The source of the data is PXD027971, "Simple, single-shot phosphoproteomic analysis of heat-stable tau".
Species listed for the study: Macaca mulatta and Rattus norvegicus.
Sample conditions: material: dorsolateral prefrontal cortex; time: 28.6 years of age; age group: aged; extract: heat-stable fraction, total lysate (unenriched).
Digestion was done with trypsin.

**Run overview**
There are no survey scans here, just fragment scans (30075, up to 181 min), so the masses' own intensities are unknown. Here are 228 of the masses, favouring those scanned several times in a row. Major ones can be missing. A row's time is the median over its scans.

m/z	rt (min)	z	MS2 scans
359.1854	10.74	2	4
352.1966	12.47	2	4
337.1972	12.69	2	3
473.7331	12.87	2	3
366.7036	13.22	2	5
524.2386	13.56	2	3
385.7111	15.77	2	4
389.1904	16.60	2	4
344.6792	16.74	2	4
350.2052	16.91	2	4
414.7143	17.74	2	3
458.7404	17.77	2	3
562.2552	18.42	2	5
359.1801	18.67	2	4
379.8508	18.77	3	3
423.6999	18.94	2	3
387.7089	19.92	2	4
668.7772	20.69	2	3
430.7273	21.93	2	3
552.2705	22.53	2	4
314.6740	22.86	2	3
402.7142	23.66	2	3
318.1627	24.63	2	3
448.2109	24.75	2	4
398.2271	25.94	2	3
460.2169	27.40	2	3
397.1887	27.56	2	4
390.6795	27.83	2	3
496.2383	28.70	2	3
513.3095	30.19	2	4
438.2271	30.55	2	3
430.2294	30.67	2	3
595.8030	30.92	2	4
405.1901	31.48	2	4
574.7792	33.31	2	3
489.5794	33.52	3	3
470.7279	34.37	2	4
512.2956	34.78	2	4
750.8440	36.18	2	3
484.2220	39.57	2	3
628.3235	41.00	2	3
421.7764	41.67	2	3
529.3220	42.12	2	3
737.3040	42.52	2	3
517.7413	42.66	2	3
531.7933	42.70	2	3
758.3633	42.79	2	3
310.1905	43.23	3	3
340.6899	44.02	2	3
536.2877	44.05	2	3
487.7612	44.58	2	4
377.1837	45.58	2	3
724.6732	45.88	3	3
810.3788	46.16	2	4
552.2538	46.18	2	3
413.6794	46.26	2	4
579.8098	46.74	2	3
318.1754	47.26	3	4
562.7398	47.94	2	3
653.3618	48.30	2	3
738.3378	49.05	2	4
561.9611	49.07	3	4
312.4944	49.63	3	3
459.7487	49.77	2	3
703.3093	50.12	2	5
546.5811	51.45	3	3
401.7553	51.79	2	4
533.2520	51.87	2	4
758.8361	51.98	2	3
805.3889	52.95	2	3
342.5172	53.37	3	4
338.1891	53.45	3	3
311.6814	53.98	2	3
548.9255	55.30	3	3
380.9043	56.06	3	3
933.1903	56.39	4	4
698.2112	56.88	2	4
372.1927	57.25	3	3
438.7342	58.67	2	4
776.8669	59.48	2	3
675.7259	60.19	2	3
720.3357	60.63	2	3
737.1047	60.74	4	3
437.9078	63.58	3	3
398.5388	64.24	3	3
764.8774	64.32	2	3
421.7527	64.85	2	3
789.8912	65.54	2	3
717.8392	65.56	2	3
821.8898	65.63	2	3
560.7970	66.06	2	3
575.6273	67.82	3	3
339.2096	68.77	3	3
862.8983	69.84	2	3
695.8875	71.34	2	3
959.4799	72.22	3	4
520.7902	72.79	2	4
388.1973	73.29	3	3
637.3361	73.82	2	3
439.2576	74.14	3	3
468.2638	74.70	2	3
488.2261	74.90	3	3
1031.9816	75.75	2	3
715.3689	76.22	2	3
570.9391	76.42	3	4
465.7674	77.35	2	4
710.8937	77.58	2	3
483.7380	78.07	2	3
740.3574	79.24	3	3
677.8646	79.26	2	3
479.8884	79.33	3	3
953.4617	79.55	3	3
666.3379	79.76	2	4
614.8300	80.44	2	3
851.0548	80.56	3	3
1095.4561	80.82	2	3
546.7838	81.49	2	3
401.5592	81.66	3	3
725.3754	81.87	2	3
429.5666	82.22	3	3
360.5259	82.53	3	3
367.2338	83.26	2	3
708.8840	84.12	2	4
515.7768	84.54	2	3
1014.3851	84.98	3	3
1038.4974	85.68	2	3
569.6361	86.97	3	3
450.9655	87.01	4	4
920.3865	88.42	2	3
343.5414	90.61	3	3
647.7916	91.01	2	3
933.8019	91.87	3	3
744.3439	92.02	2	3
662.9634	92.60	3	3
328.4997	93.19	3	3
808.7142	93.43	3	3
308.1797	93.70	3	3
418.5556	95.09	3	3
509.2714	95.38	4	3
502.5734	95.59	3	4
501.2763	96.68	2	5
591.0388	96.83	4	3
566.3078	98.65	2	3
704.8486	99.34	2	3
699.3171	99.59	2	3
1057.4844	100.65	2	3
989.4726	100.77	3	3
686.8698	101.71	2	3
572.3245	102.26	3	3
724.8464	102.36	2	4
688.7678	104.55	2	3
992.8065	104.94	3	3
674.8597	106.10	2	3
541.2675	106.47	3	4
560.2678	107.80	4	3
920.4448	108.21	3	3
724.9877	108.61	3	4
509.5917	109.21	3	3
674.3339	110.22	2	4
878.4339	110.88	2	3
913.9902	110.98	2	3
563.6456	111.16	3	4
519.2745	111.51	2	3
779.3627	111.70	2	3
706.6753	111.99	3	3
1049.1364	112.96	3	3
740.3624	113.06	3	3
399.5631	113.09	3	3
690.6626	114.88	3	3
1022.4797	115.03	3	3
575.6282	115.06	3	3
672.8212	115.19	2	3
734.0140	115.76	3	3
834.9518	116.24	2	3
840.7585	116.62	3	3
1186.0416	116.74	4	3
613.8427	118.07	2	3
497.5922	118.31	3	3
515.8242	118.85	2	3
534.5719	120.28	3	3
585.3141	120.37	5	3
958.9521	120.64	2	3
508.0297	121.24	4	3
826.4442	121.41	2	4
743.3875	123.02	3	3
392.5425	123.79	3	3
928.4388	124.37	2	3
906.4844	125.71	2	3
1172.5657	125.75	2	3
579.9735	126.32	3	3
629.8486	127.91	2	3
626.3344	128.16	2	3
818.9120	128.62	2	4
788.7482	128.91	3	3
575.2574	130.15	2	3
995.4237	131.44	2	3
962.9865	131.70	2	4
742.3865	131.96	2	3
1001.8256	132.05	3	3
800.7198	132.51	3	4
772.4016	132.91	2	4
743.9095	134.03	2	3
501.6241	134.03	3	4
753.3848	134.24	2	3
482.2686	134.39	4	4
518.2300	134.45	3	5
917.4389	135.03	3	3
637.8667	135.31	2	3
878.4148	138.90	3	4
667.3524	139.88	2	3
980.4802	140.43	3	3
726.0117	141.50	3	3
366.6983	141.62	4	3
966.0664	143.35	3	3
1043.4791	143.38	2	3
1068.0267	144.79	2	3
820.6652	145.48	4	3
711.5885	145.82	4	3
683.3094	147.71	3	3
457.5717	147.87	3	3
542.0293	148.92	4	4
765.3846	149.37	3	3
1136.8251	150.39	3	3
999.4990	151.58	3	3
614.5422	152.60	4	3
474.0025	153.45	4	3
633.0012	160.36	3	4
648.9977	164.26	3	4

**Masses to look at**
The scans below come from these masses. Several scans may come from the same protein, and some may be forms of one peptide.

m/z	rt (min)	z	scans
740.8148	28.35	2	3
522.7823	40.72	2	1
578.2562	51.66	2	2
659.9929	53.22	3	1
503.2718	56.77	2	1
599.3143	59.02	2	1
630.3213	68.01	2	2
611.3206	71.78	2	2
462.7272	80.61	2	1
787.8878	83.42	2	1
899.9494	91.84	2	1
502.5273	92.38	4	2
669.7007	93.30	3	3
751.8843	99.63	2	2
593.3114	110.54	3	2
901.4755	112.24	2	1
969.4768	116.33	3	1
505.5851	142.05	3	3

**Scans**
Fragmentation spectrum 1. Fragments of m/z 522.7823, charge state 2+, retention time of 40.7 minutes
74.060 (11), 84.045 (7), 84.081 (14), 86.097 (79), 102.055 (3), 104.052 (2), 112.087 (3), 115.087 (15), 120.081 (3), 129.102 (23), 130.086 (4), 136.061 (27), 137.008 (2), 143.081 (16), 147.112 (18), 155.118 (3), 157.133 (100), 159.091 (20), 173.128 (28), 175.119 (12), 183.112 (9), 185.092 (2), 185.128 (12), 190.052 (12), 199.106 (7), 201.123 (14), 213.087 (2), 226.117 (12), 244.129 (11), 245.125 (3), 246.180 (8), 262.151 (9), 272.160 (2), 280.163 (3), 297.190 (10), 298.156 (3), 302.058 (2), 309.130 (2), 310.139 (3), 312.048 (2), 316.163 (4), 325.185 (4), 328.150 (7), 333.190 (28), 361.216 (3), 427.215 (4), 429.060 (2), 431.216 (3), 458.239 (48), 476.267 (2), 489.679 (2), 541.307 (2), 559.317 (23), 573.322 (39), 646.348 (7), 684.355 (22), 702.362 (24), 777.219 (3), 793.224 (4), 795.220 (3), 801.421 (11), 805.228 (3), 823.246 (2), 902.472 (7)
Peak annotations: y1 +K (147.112), y2 +V (246.180), y4 +TE (476.267), y5 +P (573.322), y6 +E (702.362), y7 +V (801.421), y8 +T (902.472), b2 +AA (143.081), b3 +T (244.129), y1-H2O (129.102), y1-NH3 (130.086), y6-H2O (684.355), b3-H2O (226.117), b4-H2O (325.185), a2 (115.087), internal ATV (272.160), internal EPT-H2O (310.139), internal EPT (328.150), internal TVEP (427.215), imm T (74.060), imm E-H2O (84.045), imm K-NH3 (84.081), imm E (102.055)
Interpretation: AATVEPTEVK (99%)
Source protein: BCL2 like 13 (BCL2L13, A0A1D5Q3M3)

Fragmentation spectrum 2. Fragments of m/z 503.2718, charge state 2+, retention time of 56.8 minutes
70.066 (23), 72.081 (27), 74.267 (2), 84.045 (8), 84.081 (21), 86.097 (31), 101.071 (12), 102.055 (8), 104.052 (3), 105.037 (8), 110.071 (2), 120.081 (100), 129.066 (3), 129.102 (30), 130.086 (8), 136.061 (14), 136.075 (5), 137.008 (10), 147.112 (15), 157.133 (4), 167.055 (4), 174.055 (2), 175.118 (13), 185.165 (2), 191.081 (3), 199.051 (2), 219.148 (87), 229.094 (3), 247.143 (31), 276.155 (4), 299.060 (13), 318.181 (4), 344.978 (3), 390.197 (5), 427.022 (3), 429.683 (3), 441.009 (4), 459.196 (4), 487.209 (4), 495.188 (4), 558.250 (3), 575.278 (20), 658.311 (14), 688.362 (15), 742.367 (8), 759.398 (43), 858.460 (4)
Peak annotations: y1 +K (147.112), y2 +E (276.155), y3 +N (390.197), y5 +AN (575.278), y6 +L (688.362), y7 +A (759.398), y8 +V (858.460), b2 +FV (247.143), b3 +A (318.181), y1-H2O (129.102), y1-NH3 (130.086), y4-NH3 (487.209), y5-NH3 (558.250), y7-NH3 (742.367), a2 (219.148), internal NN (229.094), imm V (72.081), imm E-H2O (84.045), imm K-NH3 (84.081), imm L/I (86.097), imm E (102.055), imm F (120.081)
Interpretation: FVALANNEK (99%)
Source protein: DNA fragmentation factor subunit alpha (DFFA, F7HGW2)

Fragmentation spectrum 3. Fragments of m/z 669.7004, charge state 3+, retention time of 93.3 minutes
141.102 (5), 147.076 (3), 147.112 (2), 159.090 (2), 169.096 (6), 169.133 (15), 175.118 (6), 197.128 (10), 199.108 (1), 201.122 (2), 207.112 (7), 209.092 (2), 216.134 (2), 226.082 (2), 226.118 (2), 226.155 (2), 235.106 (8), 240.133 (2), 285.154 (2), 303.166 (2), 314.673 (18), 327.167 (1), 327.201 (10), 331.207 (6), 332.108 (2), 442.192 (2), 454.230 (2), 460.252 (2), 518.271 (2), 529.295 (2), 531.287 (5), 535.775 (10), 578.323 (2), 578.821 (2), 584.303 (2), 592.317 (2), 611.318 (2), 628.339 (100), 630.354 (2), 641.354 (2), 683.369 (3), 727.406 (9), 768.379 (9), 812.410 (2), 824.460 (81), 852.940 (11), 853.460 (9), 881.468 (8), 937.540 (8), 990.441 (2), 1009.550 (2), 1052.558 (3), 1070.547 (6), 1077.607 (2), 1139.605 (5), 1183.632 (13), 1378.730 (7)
Peak annotations: y1 +R (175.118), y3 +GV (331.207), y4 +E (460.252), y5 +A (531.287), y6 +P (628.339), y6++ (314.673), y7 +V (727.406), y8 +P (824.460), y9 +L (937.540), y10 +D (1052.558), y11 +S (1139.605), y14 +PAA (1378.730), b3 +SSK (303.166), b11 (1070.547), b11++ (535.775), b12 +L (1183.632), b12++ (592.317), y6-NH3 (611.318), y10-NH3++ (518.271), b3-H2O (285.154), a2 (147.076), internal PA-CO (141.102), internal PA (169.096), internal PV-CO (169.133), internal PV (197.128), internal PT (199.108), internal SK (216.134), internal KP (226.155), internal PAA (240.133), internal PAAS (327.167), internal KPT (327.201), internal PAASD (442.192), internal PAEGV (454.230)
Interpretation: SSKPTKPAASDLPVPAEGVR (98%)
Source protein: Caldesmon 1 (CALD1, F7H4L5)

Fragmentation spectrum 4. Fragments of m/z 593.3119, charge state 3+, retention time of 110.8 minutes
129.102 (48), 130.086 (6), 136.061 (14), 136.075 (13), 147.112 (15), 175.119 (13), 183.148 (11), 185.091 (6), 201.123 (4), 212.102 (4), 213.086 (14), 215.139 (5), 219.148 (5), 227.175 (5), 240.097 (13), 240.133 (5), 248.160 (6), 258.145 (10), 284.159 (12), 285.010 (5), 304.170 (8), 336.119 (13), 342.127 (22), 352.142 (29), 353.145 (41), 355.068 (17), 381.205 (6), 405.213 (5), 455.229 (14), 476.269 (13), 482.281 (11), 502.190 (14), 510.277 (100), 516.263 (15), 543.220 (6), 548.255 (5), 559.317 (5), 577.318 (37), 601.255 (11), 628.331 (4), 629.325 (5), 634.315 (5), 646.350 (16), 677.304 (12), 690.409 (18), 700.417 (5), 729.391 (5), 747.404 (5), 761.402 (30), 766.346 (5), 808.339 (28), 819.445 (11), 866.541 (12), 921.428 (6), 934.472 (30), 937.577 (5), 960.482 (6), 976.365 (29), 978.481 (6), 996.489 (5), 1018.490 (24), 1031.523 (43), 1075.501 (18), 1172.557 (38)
Peak annotations: y1 +K (147.112), y4 +SLE (476.269), y5 +T (577.318), y6 +I (690.409), y7 +E (819.445), y8 +D (934.472), y9 +P (1031.523), y9++ (516.263), b3 +FKE (405.213), b5 +QL (646.350), b6 +T (747.404), y1-H2O (129.102), y1-NH3 (130.086), y2-H2O (258.145), b5-NH3 (629.325), b6-H2O (729.391), internal PDE (342.127)
Interpretation: FKEQLTPDEITSLEK (99%)
Source protein: Transcription factor A, mitochondrial (TFAM, F7FXP0)

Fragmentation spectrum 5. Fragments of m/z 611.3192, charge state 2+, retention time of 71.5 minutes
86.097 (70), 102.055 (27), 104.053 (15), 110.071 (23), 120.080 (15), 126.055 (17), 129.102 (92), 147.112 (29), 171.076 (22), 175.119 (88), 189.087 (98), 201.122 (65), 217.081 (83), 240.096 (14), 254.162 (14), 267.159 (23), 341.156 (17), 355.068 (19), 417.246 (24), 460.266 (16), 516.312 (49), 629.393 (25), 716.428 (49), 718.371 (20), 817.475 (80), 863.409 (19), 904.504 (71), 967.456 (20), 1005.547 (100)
Peak annotations: y1 +R (175.119), y3 +LE (417.246), y4 +V (516.312), y5 +L (629.393), y6 +S (716.428), y7 +T (817.475), y8 +S (904.504), y9 +T (1005.547), b2 +SE (217.081), a2 (189.087), internal SL (201.122), imm L/I (86.097), imm E (102.055)
Interpretation: SETSTSLVLER (99%)
Source protein: Single-stranded DNA-binding protein, mitochondrial (SSBP1, A0A5F7ZZN8)

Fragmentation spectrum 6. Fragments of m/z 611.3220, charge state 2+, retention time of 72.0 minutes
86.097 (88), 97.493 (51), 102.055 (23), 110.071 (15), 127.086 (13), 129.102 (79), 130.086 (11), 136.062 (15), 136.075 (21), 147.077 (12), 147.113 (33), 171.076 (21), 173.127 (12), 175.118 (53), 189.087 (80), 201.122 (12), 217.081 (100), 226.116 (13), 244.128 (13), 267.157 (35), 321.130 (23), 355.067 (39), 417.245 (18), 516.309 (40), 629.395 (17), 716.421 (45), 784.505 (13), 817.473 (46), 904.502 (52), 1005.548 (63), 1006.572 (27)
The same precursor as scan 5. Recurring here: that scan's y1, y3, y4, y5, y6, y7, y8 and y9.
Peak annotations: y1 +R (175.118), y3 +LE (417.245), y4 +V (516.309), y5 +L (629.395), y6 +S (716.421), y7 +T (817.473), y8 +S (904.502), y9 +T (1005.548), b2 +SE (217.081), a2 (189.087), internal SL-CO (173.127), internal SL (201.122), imm L/I (86.097), imm E (102.055)
Interpretation: SETSTSLVLER (99%)
Source protein: Single-stranded DNA-binding protein, mitochondrial (SSBP1, A0A5F7ZZN8)

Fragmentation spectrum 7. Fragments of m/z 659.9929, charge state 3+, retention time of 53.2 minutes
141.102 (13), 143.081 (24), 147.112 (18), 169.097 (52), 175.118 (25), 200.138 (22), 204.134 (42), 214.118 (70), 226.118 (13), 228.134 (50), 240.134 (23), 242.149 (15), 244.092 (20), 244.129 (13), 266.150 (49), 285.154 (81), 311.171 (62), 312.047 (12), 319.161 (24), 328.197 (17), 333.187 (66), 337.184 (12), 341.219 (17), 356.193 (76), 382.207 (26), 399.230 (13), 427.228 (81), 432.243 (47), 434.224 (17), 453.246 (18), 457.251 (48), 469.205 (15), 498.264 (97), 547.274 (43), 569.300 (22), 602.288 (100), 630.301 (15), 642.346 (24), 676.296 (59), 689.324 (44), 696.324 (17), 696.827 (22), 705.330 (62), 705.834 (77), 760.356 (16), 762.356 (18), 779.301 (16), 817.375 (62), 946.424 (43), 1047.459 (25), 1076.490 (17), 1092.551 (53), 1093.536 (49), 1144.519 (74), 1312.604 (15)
Peak annotations: y1 +R (175.118), y3 +SA (333.187), y6 +PGD (602.288), y7 +S (689.324), y8 +A (760.356), y9 +G (817.375), y10 +E (946.424), y11 +T (1047.459), y12 +P (1144.519), y14 +PA (1312.604), y15++ +P (705.330), b2 +AA (143.081), b3 +A (214.118), b4 +A (285.154), b5 +A (356.193), b6 +A (427.228), b7 +A (498.264), b8 +A (569.300), y15-H2O++ (696.324), y15-NH3++ (696.827), a5 (328.197), internal AP-CO (141.102), internal AP (169.097), internal AAP (240.134), internal APP (266.150), internal AAAP (311.171), internal AAPP (337.184), y15++ iso1 (705.834)
Interpretation: AAAAAAAAPPAPTEGASPGDSAR (99%)
Source protein: Caskin-1 (CASKIN1, F6QHA2)

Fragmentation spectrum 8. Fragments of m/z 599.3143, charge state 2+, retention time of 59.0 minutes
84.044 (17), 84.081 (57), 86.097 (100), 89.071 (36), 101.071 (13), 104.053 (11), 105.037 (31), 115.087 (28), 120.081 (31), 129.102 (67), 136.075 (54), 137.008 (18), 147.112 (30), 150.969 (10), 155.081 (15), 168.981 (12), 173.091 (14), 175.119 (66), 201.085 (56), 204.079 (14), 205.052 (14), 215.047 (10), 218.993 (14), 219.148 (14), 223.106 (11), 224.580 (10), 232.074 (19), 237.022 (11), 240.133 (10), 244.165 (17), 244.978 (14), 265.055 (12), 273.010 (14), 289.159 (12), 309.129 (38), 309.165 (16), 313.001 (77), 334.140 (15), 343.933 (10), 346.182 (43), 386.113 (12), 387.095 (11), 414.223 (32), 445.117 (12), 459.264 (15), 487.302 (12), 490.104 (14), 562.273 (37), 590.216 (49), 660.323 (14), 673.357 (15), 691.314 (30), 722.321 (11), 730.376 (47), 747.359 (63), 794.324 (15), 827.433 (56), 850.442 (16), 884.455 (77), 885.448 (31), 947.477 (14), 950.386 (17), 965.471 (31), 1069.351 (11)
Peak annotations: y1 +R (175.119), y2 +N (289.159), y4 +VV (487.302), y6 +GE (673.357), y7 +G (730.376), y8 +P (827.433), y8++ (414.223), y9 +G (884.455), b2 +EA (201.085), a2 (173.091), imm E-H2O (84.044), imm L/I (86.097)
Interpretation: EAIGPGGEVVNR (99%)
Source protein: Caskin-1 (CASKIN1, F6QHA2)

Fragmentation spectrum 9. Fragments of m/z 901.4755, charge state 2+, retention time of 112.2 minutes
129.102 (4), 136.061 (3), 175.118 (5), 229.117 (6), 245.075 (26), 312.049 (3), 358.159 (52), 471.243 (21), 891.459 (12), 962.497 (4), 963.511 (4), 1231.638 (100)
Peak annotations: y1 +R (175.118), y8 (891.459), y9 +A (962.497), y12 +PTA (1231.638), b2 +DE (245.075), b3 +L (358.159), b4 +L (471.243)
Interpretation: DELLVPTAAGPYATVQR isolated at M+1 (90%)
Source protein: Caskin-1 (CASKIN1, F6QHA2)

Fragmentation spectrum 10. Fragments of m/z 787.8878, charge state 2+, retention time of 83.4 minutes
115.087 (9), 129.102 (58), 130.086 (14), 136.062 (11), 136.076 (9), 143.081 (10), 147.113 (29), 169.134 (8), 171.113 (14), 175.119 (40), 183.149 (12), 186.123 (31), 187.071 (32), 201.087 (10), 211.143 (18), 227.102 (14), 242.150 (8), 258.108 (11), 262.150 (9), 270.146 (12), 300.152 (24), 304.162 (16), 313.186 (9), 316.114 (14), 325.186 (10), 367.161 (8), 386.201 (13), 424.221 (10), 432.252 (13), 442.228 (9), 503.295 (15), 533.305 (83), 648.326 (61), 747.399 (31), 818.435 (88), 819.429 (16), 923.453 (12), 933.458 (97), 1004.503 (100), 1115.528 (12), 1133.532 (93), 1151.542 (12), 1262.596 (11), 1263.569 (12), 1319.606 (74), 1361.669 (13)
Peak annotations: y1 +R (175.119), y2 +S (262.150), y4 +GI (432.252), y5 +T (533.305), y6 +D (648.326), y7 +V (747.399), y8 +A (818.435), y9 +D (933.458), y10 +A (1004.503), y11 +E (1133.532), y12 +E (1262.596), y13 +G (1319.606), b2 +AA (143.081), b4 +LG (313.186), b5 +E (442.228), y11-H2O (1115.528), b5-H2O (424.221), a2 (115.087), internal LG (171.113), internal GE (187.071), internal EA (201.087), internal ALG (242.150), internal ADA (258.108), internal LGE (300.152), internal GEE (316.114)
Interpretation: AALGEEADAVDTGISR (99%)
Source protein: DNA fragmentation factor subunit alpha (DFFA, F7HGW2)

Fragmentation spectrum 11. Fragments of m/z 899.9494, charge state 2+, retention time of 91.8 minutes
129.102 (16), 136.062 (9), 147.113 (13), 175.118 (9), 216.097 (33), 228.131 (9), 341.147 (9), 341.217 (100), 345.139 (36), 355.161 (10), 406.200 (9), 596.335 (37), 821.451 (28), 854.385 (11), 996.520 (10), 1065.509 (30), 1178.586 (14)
Peak annotations: y1 +K (147.113), y3 +PP (341.217), y6 +PGT (596.335), y9 +GPA (821.451), y11 +DE (1065.509), y12 +L (1178.586), b2 +SQ (216.097), b3 +E (345.139), y1-H2O (129.102), internal EGPA (355.161)
Interpretation: SQEYLLDEGPAPGTPPK (99%)
Source protein: Caskin-1 (CASKIN1, F6QHA2)

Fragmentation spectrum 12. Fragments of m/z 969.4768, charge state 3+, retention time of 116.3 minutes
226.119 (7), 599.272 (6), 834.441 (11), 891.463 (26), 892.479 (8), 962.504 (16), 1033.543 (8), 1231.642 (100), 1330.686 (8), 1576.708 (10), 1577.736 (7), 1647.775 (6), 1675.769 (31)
Peak annotations: y7 (834.441), y8 +G (891.463), y9 +A (962.504), y10 +A (1033.543), y12 +PT (1231.642), y13 +V (1330.686), b14 (1576.708), b15 +V (1675.769), a15 (1647.775), internal AGP (226.119)
Interpretation: YAASDSEPERDELLVPTAAGPYATVQR (60%)
Source protein: Caskin-1 (CASKIN1, F6QHA2), if the peptide is right

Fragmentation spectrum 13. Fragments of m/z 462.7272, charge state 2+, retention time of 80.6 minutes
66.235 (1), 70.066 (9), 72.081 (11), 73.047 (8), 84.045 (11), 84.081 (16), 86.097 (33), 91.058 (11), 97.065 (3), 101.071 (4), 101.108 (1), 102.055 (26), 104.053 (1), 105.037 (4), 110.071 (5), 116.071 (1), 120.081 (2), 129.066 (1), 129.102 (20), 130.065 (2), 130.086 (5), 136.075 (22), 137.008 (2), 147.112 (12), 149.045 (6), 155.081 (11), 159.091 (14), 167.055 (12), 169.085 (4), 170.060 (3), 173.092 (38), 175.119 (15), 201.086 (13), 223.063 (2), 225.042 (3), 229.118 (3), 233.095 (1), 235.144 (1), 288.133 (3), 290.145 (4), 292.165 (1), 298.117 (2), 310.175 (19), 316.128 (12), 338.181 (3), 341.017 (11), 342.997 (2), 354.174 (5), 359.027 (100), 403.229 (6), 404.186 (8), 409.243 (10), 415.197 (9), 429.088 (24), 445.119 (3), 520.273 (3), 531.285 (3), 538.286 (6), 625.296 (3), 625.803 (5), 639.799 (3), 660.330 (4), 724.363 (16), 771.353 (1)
Peak annotations: y1 +K (147.112), y2 +Y (310.175), y3 +V (409.243), y4 +E (538.286), y5 +W (724.363), b2 +AE (201.086), y1-H2O (129.102), y1-NH3 (130.086), y2-H2O (292.165), y4-H2O (520.273), y5-NH3++ (354.174), a2 (173.092), internal WEV (415.197), imm V (72.081), imm E-H2O (84.045), imm K-NH3 (84.081), imm K (101.108), imm E (102.055), imm Y (136.075), imm W (159.091)
Interpretation: AEWEVYK (99%)
Source protein: Transcription factor A, mitochondrial (TFAM, F7FXP0)

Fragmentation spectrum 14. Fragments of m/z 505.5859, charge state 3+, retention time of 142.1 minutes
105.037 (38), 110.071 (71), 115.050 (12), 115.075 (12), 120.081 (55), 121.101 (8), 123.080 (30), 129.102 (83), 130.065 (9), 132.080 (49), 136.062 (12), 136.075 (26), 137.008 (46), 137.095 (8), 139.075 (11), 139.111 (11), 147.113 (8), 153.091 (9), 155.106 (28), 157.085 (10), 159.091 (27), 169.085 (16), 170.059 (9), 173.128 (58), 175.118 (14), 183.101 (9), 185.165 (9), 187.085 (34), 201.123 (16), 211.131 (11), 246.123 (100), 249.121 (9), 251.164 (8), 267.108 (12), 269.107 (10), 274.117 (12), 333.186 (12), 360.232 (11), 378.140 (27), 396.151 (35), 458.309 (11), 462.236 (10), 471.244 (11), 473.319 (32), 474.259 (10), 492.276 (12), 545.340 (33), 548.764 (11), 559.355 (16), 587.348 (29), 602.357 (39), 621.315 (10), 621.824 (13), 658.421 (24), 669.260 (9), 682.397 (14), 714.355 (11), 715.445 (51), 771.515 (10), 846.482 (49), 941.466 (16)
Peak annotations: y1 +K (147.113), y3 +GR (360.232), y4 +I (473.319), y5 +E (602.357), y6 +I (715.445), y7 +M (846.482), y8++ +H (492.276), y10++ +EE (621.315), y11++ +W (714.355), b2 +SW (274.117), b5 +EEH (669.260), y1-H2O (129.102), a2 (246.123), internal EEH-H2O (378.140), internal EEH (396.151), imm H (110.071), imm W (159.091)
Interpretation: SWEEHMIEIGRK (99%)
Source protein: Transcription factor A, mitochondrial (TFAM, F7FXP0)

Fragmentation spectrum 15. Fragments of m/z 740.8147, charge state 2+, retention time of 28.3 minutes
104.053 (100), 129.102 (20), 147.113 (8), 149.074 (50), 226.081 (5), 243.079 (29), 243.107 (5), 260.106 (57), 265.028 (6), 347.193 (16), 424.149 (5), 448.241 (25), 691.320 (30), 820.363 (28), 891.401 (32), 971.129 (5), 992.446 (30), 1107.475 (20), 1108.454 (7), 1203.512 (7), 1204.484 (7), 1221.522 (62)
Peak annotations: y1 +K (147.113), y3 +AE (347.193), y4 +T (448.241), y6 +NE (691.320), y7 +E (820.363), y8 +A (891.401), y9 +T (992.446), y10 +D (1107.475), y11 +N (1221.522), b2 +MQ (260.106), y1-H2O (129.102), y11-H2O (1203.512), y11-NH3 (1204.484), b2-NH3 (243.079), internal QN (243.107), imm M (104.053)
Interpretation: MQNDTAENETAEK (99%)
Source protein: Caldesmon 1 (CALD1, F7H4L5)

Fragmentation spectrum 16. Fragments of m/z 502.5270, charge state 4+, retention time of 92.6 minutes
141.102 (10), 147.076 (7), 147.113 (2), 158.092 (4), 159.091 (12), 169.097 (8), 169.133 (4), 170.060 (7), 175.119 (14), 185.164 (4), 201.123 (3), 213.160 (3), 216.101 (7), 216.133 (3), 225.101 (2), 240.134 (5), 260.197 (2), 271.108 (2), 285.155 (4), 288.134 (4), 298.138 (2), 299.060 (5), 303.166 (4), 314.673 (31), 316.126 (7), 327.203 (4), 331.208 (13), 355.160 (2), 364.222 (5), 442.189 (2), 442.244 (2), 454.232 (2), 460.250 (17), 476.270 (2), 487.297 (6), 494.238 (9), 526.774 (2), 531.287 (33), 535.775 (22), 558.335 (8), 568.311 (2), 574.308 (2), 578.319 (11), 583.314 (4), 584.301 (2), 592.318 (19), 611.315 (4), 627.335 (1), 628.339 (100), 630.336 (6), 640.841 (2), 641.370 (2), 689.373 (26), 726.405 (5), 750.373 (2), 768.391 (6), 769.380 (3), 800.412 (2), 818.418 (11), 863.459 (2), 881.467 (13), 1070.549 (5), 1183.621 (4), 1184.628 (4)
Same neutral mass as scan 3, at another charge. The peaks in common include that scan's b12, b12++, y1, y3, y4, y5, y6 and y6++.
Peak annotations: y1 +R (175.119), y3 +GV (331.208), y4 +E (460.250), y5 +A (531.287), y6 +P (628.339), y6++ (314.673), b3 +SSK (303.166), b7 (726.405), b11 (1070.549), b11++ (535.775), b12 +L (1183.621), b12++ (592.318), b13++ +P (640.841), y1-NH3 (158.092), y4-H2O (442.244), y6-NH3 (611.315), b3-H2O (285.155), b11-H2O++ (526.774), b12-H2O++ (583.314), a2 (147.076), internal PA-CO (141.102), internal PA (169.097), internal SK (216.133), internal PAA (240.134), internal PAE (298.138), internal KPT (327.203), internal PAEG (355.160), internal PAASD (442.189), b12 iso1 (1184.628)
Interpretation: SSKPTKPAASDLPVPAEGVR (99%)
Source protein: Caldesmon 1 (CALD1, F7H4L5)
Further peaks fit a co-eluting peptide: WEMAAQLR, charge 2, m/z 502.75; its peaks: b2 (316.126), y4 (487.297), y5 (558.335), y6 (689.373), y7 (818.418)

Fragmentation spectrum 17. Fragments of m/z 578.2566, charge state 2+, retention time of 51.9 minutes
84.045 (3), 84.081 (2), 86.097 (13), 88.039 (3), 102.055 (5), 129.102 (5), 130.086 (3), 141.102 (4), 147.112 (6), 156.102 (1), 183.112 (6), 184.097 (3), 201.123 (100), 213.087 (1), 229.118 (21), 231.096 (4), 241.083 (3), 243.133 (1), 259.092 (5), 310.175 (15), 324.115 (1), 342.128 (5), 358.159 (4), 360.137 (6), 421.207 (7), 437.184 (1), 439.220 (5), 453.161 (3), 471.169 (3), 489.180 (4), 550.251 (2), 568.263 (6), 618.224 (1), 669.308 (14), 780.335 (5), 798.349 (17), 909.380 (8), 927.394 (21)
Peak annotations: y1 +K (147.112), y2 +Y (310.175), y3 +E (439.220), y4 +E (568.263), y5 +T (669.308), y6 +E (798.349), y7 +E (927.394), b2 +DL (229.118), b3 +E (358.159), y1-H2O (129.102), y1-NH3 (130.086), y3-H2O (421.207), y4-H2O (550.251), y6-H2O (780.335), y7-H2O (909.380), a1 (88.039), a2 (201.123), internal ET-H2O (213.087), internal ET (231.096), internal EE-H2O (241.083), internal LE (243.133), internal EE (259.092), internal EET-H2O (342.128), internal EET (360.137), internal EETE (489.180), imm E-H2O (84.045), imm K-NH3 (84.081), imm L/I (86.097), imm E (102.055)
Interpretation: DLEETEEYK (99%)
Source protein: Tubulin-specific chaperone A (TBCA, H9EXE9)

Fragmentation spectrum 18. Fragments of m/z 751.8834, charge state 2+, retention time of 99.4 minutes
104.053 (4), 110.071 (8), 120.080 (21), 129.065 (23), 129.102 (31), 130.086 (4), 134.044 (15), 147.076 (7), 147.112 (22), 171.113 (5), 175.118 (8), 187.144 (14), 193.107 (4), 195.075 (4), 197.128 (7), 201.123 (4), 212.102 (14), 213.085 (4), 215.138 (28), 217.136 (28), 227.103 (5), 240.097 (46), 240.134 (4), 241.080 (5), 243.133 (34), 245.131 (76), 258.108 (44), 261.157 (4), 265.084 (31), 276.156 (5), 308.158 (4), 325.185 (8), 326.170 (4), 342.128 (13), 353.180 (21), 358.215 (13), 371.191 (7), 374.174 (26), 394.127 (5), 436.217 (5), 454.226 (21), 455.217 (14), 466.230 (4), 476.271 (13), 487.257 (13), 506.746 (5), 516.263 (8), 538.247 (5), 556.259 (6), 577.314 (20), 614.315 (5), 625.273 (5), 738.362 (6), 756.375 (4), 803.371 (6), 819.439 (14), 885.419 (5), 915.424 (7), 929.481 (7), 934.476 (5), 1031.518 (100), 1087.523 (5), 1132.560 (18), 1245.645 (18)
Against scan 4, the neutral mass is about 275.16 Da lighter. Recurring here: that scan's y1, y4, y5, y7, y8, y9 and y9++. Shifted by that mass: scan 4's b5 to 371.191 (b3 here).
Peak annotations: y1 +K (147.112), y2 +E (276.156), y4 +SL (476.271), y5 +T (577.314), y7 +EI (819.439), y8 +D (934.476), y9 +P (1031.518), y9++ (516.263), y10 +T (1132.560), y11 +L (1245.645), b2 +EQ (258.108), b3 +L (371.191), y1-H2O (129.102), y1-NH3 (130.086), y11-H2O++ (614.315), b2-H2O (240.097), b2-NH3 (241.080), b3-H2O (353.180), b4-H2O (454.226), b4-NH3 (455.217), internal LT-CO (187.144), internal LT-H2O (197.128), internal SL (201.123), internal PD (213.085), internal LT (215.138), internal EI (243.133), internal PDE (342.128), internal PDEIT (556.259)
Interpretation: EQLTPDEITSLEK (99%)
Source protein: Transcription factor A, mitochondrial (TFAM, F7FXP0)

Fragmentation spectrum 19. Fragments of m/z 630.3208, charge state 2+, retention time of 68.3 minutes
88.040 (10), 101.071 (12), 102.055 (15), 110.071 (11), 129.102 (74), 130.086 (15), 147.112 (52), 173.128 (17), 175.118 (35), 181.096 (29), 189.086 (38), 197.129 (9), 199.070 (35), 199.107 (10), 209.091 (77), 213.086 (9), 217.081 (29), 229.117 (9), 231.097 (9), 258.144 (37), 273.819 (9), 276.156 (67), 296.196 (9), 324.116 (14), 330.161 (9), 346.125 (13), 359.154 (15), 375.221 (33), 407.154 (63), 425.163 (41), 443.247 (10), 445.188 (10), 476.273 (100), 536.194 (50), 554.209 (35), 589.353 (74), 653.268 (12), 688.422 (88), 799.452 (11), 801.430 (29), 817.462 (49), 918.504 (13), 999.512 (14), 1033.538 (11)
Peak annotations: y1 +K (147.112), y2 +E (276.156), y3 +V (375.221), y4 +T (476.273), y5 +I (589.353), y6 +V (688.422), y7 +E (817.462), y8 +T (918.504), y9 +D (1033.538), y1-H2O (129.102), y1-NH3 (130.086), y2-H2O (258.144), y7-H2O (799.452), b2-H2O (209.091), b3-H2O (324.116), b4-H2O (425.163), b5-H2O (554.209), b6-H2O (653.268), a1 (102.055), a2 (199.107), internal DT-CO (189.086), internal DT-H2O (199.070), internal PD (213.086), internal DT (217.081), internal EV (229.117), internal TE (231.097), internal DTE (346.125), internal TEVI (443.247), imm D (88.040)
Interpretation: EPDTEVITVEK (99%)
Source protein: BCL2 like 13 (BCL2L13, A0A1D5Q3M3)

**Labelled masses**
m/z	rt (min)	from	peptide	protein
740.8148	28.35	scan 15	MQNDTAENETAEK	CALD1
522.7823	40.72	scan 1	AATVEPTEVK	BCL2L13
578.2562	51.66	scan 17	DLEETEEYK	TBCA
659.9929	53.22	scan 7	AAAAAAAAPPAPTEGASPGDSAR	CASKIN1
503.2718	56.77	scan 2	FVALANNEK	DFFA
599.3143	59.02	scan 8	EAIGPGGEVVNR	CASKIN1
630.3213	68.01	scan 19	EPDTEVITVEK	BCL2L13
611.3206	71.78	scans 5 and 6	SETSTSLVLER	SSBP1
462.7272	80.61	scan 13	AEWEVYK	TFAM
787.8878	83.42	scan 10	AALGEEADAVDTGISR	DFFA
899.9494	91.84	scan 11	SQEYLLDEGPAPGTPPK	CASKIN1
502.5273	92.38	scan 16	SSKPTKPAASDLPVPAEGVR	CALD1
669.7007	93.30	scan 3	SSKPTKPAASDLPVPAEGVR	CALD1
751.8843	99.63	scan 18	EQLTPDEITSLEK	TFAM
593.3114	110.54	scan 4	FKEQLTPDEITSLEK	TFAM
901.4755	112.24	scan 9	DELLVPTAAGPYATVQR isolated at M+1	CASKIN1
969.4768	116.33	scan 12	YAASDSEPERDELLVPTAAGPYATVQR (uncertain)	CASKIN1, if the peptide is right
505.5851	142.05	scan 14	SWEEHMIEIGRK	TFAM

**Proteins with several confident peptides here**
- Scans 1 and 19: 2 peptides of BCL2 like 13 (BCL2L13, A0A1D5Q3M3). These scans cover residues 383-393 and 411-420 of its 509 residues.
- Scans 2 and 10: 2 peptides of DNA fragmentation factor subunit alpha (DFFA, F7HGW2). These scans cover residues 85-93 and 214-229 of its 331 residues.
- Scans 3, 15 and 16: 2 peptides of Caldesmon 1 (CALD1, F7H4L5). These scans cover residues 137-149 and 705-724 of its 807 residues.
- Scans 4, 13, 14 and 18: 4 peptides of Transcription factor A, mitochondrial (TFAM, F7FXP0). These scans cover residues 105-111, 117-131 and 217-228 of its 248 residues.
- Scans 7, 8, 9 and 11: 4 peptides of Caskin-1 (CASKIN1, F6QHA2). These scans cover residues 724-740, 896-912, 1051-1062 and 1345-1367 of its 1428 residues. Scan 12 may belong here too.